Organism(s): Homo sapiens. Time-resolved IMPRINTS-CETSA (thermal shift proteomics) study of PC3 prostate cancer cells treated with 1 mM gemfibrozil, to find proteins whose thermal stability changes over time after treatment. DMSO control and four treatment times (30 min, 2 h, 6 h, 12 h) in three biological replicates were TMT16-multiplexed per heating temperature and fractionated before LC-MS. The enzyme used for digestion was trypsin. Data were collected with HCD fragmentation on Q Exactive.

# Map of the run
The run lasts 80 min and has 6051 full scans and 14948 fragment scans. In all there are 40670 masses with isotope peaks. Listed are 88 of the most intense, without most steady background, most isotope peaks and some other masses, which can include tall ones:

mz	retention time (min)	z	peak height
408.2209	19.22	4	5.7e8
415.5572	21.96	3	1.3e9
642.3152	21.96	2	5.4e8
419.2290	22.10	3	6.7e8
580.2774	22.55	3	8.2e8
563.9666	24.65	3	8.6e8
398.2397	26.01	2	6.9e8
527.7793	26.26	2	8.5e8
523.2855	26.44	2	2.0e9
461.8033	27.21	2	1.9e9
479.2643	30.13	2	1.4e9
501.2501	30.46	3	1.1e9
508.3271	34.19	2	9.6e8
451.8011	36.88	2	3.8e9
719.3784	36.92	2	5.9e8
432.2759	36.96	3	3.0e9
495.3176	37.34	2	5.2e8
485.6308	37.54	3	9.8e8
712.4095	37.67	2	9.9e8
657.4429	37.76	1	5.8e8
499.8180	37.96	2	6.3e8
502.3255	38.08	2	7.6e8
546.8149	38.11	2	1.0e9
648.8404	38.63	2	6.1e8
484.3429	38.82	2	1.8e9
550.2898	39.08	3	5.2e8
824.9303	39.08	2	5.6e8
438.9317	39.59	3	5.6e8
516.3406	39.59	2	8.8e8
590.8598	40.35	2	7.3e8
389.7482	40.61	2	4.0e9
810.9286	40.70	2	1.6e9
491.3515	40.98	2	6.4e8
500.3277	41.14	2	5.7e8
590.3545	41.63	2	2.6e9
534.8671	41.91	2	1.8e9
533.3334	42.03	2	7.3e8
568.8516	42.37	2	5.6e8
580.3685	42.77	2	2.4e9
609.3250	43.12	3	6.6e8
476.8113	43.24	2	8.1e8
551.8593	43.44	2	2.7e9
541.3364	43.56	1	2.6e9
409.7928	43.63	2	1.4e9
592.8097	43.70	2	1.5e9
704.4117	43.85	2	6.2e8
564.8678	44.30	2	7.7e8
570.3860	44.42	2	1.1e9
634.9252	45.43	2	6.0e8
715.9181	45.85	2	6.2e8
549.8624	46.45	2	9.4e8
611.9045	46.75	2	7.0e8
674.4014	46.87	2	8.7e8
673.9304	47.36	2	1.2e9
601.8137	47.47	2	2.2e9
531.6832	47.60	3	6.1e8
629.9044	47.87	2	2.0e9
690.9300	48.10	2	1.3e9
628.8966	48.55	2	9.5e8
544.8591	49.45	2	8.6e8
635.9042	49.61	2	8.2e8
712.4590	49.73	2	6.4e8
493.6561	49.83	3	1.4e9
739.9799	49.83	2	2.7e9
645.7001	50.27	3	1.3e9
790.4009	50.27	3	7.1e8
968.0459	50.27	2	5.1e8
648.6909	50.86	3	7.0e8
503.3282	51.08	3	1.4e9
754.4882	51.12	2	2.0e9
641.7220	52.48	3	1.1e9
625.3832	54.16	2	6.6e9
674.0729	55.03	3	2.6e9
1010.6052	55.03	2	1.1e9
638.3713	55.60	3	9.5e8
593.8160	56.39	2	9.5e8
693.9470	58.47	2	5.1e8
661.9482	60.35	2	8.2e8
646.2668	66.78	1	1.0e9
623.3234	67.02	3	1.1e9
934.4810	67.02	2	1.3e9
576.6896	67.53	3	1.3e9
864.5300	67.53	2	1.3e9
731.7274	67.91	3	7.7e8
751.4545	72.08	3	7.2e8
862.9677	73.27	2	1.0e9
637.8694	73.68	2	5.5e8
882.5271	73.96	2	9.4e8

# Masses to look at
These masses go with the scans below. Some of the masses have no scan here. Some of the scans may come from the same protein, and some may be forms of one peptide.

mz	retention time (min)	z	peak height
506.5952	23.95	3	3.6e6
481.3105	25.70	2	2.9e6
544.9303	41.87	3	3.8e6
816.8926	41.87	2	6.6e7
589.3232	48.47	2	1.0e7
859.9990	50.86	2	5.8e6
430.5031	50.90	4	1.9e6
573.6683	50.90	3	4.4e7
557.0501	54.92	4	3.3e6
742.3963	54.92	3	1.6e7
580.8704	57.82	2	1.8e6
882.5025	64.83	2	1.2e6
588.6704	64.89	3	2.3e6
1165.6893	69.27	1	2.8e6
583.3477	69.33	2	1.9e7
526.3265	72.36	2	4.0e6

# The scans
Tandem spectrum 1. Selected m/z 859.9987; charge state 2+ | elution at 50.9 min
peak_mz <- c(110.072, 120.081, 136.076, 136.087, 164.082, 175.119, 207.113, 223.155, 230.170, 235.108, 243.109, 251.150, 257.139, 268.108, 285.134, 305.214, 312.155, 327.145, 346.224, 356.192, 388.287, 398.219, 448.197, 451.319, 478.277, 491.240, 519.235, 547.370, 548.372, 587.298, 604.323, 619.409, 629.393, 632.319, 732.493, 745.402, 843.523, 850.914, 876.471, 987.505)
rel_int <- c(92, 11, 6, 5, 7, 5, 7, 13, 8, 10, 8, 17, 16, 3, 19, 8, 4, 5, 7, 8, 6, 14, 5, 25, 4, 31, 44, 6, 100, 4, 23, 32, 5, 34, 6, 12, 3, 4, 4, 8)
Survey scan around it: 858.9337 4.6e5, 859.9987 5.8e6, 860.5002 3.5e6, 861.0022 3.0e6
Rank 1: AYFHLLNQIAPK(tmtpro) 0.99
Identified fragments: 110.072 is immonium H | 120.081 is immonium F | 136.076 is immonium Y | 207.113 is a2 | 223.155 is int. HL-CO | 235.108 is b2 | 243.109 is int. NQ | 251.150 is int. HL | 257.139 is int. FH-CO | 285.134 is int. FH | 305.214 is tag ion | 356.192 is int. LNQ | 398.219 is int. FHL | 448.197 is int. YFH | 451.319 is y1 | 478.277 is int. HLLN | 491.240 is a4 | 519.235 is b4 | 548.372 is y2 | 604.323 is a5 | 619.409 is y3 | 632.319 is b5 | 732.493 is y4 | 745.402 is b6 | 843.523 is y5-NH3 | 987.505 is b8

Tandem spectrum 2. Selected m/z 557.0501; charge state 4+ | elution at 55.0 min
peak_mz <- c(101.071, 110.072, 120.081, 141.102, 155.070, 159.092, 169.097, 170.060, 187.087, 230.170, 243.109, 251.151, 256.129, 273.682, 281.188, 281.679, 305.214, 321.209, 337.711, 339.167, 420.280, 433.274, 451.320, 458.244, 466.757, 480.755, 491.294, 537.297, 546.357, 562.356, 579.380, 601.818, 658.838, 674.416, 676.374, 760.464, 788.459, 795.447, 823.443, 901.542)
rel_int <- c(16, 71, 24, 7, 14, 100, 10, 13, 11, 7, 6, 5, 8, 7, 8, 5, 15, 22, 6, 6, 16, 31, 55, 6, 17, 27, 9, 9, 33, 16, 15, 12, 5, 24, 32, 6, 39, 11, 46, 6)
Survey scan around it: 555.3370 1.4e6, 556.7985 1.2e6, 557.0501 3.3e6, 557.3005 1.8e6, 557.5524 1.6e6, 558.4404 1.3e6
Rank 1: (tmtpro)-WANFHLENSGWQK(tmtpro) 0.99
Identified fragments: 101.071 is immonium Q | 110.072 is immonium H | 120.081 is immonium F | 159.092 is immonium W | 251.151 is int. HL | 281.679 is y2-NH3^2 | 305.214 is tag ion | 451.320 is y1 | 480.755 is b5^2 | 491.294 is b1 | 537.297 is b6^2 | 562.356 is y2-NH3 | 579.380 is y2 | 601.818 is b7^2 | 658.838 is b8^2 | 676.374 is b3 | 795.447 is a4 | 823.443 is b4

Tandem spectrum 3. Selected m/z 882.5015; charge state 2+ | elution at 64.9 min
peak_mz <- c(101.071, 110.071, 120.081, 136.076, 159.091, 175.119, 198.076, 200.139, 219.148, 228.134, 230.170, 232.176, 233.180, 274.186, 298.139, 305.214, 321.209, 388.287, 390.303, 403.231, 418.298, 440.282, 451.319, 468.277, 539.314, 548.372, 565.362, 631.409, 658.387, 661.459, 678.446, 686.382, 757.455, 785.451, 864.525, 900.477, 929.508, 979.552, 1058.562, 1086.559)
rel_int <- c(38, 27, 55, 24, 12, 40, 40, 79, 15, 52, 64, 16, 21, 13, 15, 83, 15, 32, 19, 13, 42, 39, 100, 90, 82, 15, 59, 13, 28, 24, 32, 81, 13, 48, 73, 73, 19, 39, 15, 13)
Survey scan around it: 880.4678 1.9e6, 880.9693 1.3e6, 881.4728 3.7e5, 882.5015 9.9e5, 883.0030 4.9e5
Rank 1: (tmtpro)-YAFVN(deam)WINK(tmtpro) 0.99
Identified fragments: 120.081 is immonium F | 136.076 is immonium Y | 159.091 is immonium W | 200.139 is int. IN-CO | 228.134 is int. IN | 305.214 is tag ion | 440.282 is a1 | 451.319 is y1 | 468.277 is b1 | 539.314 is b2 | 565.362 is y2 | 658.387 is a3 | 678.446 is y3 | 686.382 is b3 | 757.455 is a4 | 785.451 is b4 | 864.525 is y4 | 900.477 is b5 | 979.552 is y5 | 1058.562 is a6 | 1086.559 is b6

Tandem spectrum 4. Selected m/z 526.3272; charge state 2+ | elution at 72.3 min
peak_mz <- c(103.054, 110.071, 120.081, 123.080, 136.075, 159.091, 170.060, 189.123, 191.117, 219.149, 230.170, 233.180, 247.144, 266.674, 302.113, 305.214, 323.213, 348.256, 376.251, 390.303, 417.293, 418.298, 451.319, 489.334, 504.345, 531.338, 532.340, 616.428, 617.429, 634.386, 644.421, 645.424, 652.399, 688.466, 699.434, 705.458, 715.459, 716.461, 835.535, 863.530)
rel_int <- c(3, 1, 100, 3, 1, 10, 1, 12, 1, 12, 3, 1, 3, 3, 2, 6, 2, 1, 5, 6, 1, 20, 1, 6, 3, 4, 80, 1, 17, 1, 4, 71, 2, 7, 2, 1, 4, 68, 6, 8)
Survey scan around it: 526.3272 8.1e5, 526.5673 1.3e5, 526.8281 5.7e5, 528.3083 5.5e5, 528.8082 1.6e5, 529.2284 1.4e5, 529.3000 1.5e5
Rank 1: (tmtpro)-LNLAFVA 0.90
Identified fragments: 120.081 is immonium F | 189.123 is y2 | 219.149 is int. FV-CO | 247.144 is int. FV | 305.214 is tag ion | 390.303 is a1 | 418.298 is b1 | 504.345 is a2 | 532.340 is b2 | 617.429 is a3 | 645.424 is b3 | 688.466 is a4 | 699.434 is b4-NH3 | 716.461 is b4 | 835.535 is a5 | 863.530 is b5

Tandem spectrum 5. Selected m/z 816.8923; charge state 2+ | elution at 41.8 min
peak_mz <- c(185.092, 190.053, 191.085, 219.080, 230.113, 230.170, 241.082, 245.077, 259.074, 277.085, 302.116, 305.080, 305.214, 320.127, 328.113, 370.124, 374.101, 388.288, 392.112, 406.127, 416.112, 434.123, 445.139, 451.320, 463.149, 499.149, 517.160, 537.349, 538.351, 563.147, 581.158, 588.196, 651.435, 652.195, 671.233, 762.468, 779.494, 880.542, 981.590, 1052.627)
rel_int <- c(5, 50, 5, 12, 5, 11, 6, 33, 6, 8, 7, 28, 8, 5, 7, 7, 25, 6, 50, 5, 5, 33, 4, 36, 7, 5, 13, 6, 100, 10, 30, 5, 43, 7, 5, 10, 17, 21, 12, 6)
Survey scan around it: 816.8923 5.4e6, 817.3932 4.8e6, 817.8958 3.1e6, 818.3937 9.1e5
Rank 1: (ac)-M(ox)DEM(ox)ATTQISK(tmtpro) 0.99
Identified fragments: 190.053 is b1 | 191.085 is int. M(ox)A-CO | 219.080 is int. M(ox)A | 230.113 is int. TQ | 241.082 is b2-CH4SO | 245.077 is int. DE | 277.085 is a2 | 302.116 is int. M(ox)AT-H2O | 305.080 is b2 | 305.214 is tag ion | 320.127 is int. M(ox)AT | 370.124 is b3-CH4SO | 374.101 is int. DEM(ox)-H2O | 392.112 is int. DEM(ox) | 406.127 is a3 | 416.112 is b3-H2O | 434.123 is b3 | 451.320 is y1 | 463.149 is int. DEM(ox)A | 517.160 is b4-CH4SO | 538.351 is y2 | 563.147 is b4-H2O | 581.158 is b4 | 588.196 is b5-CH4SO | 651.435 is y3 | 652.195 is b5 | 762.468 is y4-NH3 | 779.494 is y4 | 880.542 is y5 | 981.590 is y6 | 1052.627 is y7

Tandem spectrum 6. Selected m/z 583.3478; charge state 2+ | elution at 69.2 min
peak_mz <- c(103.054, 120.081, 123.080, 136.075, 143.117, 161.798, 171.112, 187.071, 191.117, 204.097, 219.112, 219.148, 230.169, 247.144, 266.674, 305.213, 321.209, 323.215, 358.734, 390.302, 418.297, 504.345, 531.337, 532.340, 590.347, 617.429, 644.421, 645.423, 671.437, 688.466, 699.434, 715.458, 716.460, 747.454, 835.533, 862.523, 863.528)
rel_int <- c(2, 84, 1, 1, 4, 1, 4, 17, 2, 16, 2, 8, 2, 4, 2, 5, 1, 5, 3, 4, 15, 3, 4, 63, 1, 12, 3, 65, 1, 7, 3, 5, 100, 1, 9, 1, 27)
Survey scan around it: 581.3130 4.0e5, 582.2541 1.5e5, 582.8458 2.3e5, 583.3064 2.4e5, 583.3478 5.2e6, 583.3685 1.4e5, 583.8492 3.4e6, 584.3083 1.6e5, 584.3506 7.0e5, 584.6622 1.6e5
Relative to scan 4, this peptide measures about 114.04 Da heavier. Recurring here: that scan's b1, b2, b3, b4 and b5.
Rank 1: (tmtpro)-LNLAFVAN 0.99
Identified fragments: 120.081 is immonium F | 143.117 is int. VA-CO | 171.112 is int. VA | 187.071 is y2-NH3 | 191.117 is int. AF-CO | 204.097 is y2 | 219.112 is int. AF | 219.148 is int. FV-CO | 247.144 is int. FV | 305.213 is tag ion | 390.302 is a1 | 418.297 is b1 | 504.345 is a2 | 532.340 is b2 | 617.429 is a3 | 645.423 is b3 | 688.466 is a4 | 699.434 is b4-NH3 | 716.460 is b4 | 835.533 is a5 | 863.528 is b5

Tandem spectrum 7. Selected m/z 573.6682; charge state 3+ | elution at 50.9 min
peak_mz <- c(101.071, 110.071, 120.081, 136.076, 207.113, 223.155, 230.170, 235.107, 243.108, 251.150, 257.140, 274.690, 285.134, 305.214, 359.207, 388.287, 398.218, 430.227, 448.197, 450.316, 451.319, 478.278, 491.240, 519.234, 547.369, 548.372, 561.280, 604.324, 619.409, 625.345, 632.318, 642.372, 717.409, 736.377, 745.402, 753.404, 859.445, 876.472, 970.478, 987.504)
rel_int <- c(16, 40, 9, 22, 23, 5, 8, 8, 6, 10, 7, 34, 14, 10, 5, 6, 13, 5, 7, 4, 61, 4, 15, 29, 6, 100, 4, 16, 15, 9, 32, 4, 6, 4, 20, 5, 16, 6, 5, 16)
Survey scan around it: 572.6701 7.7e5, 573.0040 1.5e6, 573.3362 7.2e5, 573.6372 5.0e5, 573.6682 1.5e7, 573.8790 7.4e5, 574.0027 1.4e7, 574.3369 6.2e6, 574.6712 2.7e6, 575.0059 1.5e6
The same neutral mass as scan 1, at another charge and at about the same time. Recurring here: scan 1's b2, b4, b5, b6, b8, y1, y2 and y3.
Rank 1: AYFHLLNQIAPK(tmtpro) 0.99
Identified fragments: 101.071 is immonium Q | 110.071 is immonium H | 120.081 is immonium F | 136.076 is immonium Y | 207.113 is a2 | 223.155 is int. HL-CO | 235.107 is b2 | 243.108 is int. NQ | 251.150 is int. HL | 257.140 is int. FH-CO | 274.690 is y2^2 | 285.134 is int. FH | 305.214 is tag ion | 398.218 is int. FHL | 430.227 is b7^2 | 448.197 is int. YFH | 451.319 is y1 | 478.278 is int. HLLN | 491.240 is a4 | 519.234 is b4 | 548.372 is y2 | 561.280 is int. YFHL | 604.324 is a5 | 619.409 is y3 | 632.318 is b5 | 717.409 is a6 | 745.402 is b6 | 859.445 is b7 | 970.478 is b8-NH3 | 987.504 is b8

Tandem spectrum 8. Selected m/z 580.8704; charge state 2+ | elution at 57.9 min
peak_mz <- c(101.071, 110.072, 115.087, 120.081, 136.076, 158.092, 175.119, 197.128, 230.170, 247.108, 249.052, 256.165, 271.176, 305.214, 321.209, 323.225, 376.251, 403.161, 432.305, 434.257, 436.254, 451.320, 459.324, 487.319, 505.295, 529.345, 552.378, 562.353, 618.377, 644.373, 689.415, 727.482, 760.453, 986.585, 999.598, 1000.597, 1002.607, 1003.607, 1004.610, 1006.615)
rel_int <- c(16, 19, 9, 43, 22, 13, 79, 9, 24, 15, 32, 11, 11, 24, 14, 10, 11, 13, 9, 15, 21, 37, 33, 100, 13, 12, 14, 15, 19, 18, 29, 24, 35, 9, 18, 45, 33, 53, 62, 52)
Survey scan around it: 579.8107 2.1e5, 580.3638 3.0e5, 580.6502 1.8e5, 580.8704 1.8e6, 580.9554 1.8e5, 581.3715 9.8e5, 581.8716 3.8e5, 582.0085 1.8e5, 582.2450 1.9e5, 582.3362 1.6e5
Rank 1: (tmtpro)-EALAALLR 0.99
Identified fragments: 158.092 is y1-NH3 | 175.119 is y1 | 256.165 is int. ALA | 271.176 is y2-NH3 | 305.214 is tag ion | 434.257 is b1 | 505.295 is b2 | 618.377 is b3 | 689.415 is b4 | 727.482 is y7 | 760.453 is b5

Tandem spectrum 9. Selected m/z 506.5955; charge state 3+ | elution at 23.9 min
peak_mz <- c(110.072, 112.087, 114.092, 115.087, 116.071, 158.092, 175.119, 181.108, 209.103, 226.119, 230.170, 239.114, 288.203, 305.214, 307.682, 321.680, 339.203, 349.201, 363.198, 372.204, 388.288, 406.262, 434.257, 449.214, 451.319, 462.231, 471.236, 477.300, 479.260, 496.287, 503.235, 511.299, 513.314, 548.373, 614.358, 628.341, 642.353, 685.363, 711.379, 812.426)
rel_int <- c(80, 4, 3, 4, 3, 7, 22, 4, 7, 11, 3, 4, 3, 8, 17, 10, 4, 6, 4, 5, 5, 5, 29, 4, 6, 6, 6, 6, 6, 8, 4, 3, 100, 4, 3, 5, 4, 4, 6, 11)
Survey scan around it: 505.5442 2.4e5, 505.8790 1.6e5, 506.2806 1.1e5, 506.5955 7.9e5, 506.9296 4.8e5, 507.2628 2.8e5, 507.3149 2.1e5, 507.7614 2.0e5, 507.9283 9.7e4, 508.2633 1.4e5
Rank 1: (tmtpro)-Q(deam)AHTM(ox)DPQLR 0.99
Identified fragments: 110.072 is immonium H | 112.087 is immonium R-NH3 | 158.092 is y1-NH3 | 175.119 is y1 | 181.108 is int. AH-CO | 209.103 is int. AH | 226.119 is int. PQ | 239.114 is int. HT | 288.203 is y2 | 305.214 is tag ion | 321.680 is b3^2 | 339.203 is int. PQL | 363.198 is b4-H2O^2 | 372.204 is b4^2 | 406.262 is a1 | 434.257 is b1 | 477.300 is a2 | 496.287 is y4-NH3 | 503.235 is b6^2 | 513.314 is y4 | 614.358 is a3 | 628.341 is y5 | 642.353 is b3 | 711.379 is y6-CH4SO | 812.426 is y7-CH4SO

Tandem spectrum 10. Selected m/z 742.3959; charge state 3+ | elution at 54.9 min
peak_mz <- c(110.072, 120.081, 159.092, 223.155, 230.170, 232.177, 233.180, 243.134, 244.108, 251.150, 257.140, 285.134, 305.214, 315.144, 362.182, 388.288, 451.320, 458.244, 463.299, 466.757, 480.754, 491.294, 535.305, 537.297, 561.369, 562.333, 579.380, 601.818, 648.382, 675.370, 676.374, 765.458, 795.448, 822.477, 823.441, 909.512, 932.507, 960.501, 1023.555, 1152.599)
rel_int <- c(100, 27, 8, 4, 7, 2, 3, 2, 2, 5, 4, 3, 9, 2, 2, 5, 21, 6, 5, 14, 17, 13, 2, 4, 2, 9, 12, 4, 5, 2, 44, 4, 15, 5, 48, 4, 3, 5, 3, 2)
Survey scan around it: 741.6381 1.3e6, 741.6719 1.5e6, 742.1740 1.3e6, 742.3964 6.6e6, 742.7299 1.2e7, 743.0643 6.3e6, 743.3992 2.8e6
Same neutral mass as scan 2, at another charge and at about the same time. The peaks in common include that scan's b1, b3, b4, b5^2, b6^2, b7^2, y1 and y2.
Rank 1: (tmtpro)-WANFHLENSGWQK(tmtpro) 0.99
Identified fragments: 110.072 is immonium H | 120.081 is immonium F | 159.092 is immonium W | 223.155 is int. HL-CO | 243.134 is int. LE | 244.108 is int. GW | 251.150 is int. HL | 257.140 is int. FH-CO | 285.134 is int. FH | 305.214 is tag ion | 315.144 is int. WQ | 451.320 is y1 | 463.299 is a1 | 480.754 is b5^2 | 491.294 is b1 | 537.297 is b6^2 | 561.369 is y2-H2O | 562.333 is b2 | 579.380 is y2 | 601.818 is b7^2 | 648.382 is a3 | 676.374 is b3 | 765.458 is y3 | 795.448 is a4 | 822.477 is y4 | 823.441 is b4 | 909.512 is y5 | 932.507 is a5 | 960.501 is b5 | 1023.555 is y6 | 1152.599 is y7

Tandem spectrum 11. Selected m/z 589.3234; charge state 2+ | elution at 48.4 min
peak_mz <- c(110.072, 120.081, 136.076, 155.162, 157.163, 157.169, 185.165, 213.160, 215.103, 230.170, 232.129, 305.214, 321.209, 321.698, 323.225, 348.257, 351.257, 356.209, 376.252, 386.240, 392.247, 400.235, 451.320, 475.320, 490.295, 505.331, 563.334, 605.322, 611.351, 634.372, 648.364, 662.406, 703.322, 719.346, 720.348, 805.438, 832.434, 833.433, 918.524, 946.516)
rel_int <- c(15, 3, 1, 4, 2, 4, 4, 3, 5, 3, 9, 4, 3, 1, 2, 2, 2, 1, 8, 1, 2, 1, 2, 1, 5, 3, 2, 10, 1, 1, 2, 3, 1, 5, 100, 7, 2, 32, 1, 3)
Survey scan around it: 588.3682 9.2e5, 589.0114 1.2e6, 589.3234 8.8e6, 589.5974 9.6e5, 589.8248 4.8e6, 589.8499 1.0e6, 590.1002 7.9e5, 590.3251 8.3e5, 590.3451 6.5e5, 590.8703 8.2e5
Rank 1: (tmtpro)-ANDDIIVN 0.99
Identified fragments: 185.165 is int. IV-CO | 213.160 is int. IV | 215.103 is y2-NH3 | 232.129 is y2 | 305.214 is tag ion | 348.257 is a1 | 376.252 is b1 | 490.295 is b2 | 605.322 is b3 | 703.322 is b4-NH3 | 720.348 is b4 | 805.438 is a5 | 833.433 is b5 | 918.524 is a6 | 946.516 is b6

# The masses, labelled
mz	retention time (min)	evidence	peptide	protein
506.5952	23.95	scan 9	(tmtpro)-Q(deam)AHTM(ox)DPQLR	FASN
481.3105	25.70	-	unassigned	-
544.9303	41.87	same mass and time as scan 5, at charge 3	(ac)-M(ox)DEM(ox)ATTQISK(tmtpro)	PLS3
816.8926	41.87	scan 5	(ac)-M(ox)DEM(ox)ATTQISK(tmtpro)	PLS3
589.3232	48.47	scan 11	(tmtpro)-ANDDIIVN	PLS3
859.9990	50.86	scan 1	AYFHLLNQIAPK(tmtpro)	PLS3 (or a close relative)
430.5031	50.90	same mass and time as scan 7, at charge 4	AYFHLLNQIAPK(tmtpro)	PLS3 (or a close relative)
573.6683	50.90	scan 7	AYFHLLNQIAPK(tmtpro)	PLS3 (or a close relative)
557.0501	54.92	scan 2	(tmtpro)-WANFHLENSGWQK(tmtpro)	PLS3
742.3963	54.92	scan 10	(tmtpro)-WANFHLENSGWQK(tmtpro)	PLS3
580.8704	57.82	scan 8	(tmtpro)-EALAALLR	PLS3
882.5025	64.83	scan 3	(tmtpro)-YAFVN(deam)WINK(tmtpro)	PLS3 (or a close relative)
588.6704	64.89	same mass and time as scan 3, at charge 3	(tmtpro)-YAFVN(deam)WINK(tmtpro)	PLS3 (or a close relative)
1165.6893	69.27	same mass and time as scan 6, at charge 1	(tmtpro)-LNLAFVAN	PLS3 (or a close relative)
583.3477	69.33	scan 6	(tmtpro)-LNLAFVAN	PLS3 (or a close relative)
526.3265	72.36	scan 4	(tmtpro)-LNLAFVA	PLS3 (or a close relative)

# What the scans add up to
- Scans 1, 2, 3, 4, 5, 6, 7, 8, 10 and 11: 8 peptides of Plastin-3 (PLS3, P13797). These scans cover residues 1-11, 127-135, 249-256, 276-288, 301-312, 365-372 and 519-526 of its 630 residues. 4 of the peptides could also come from a close relative.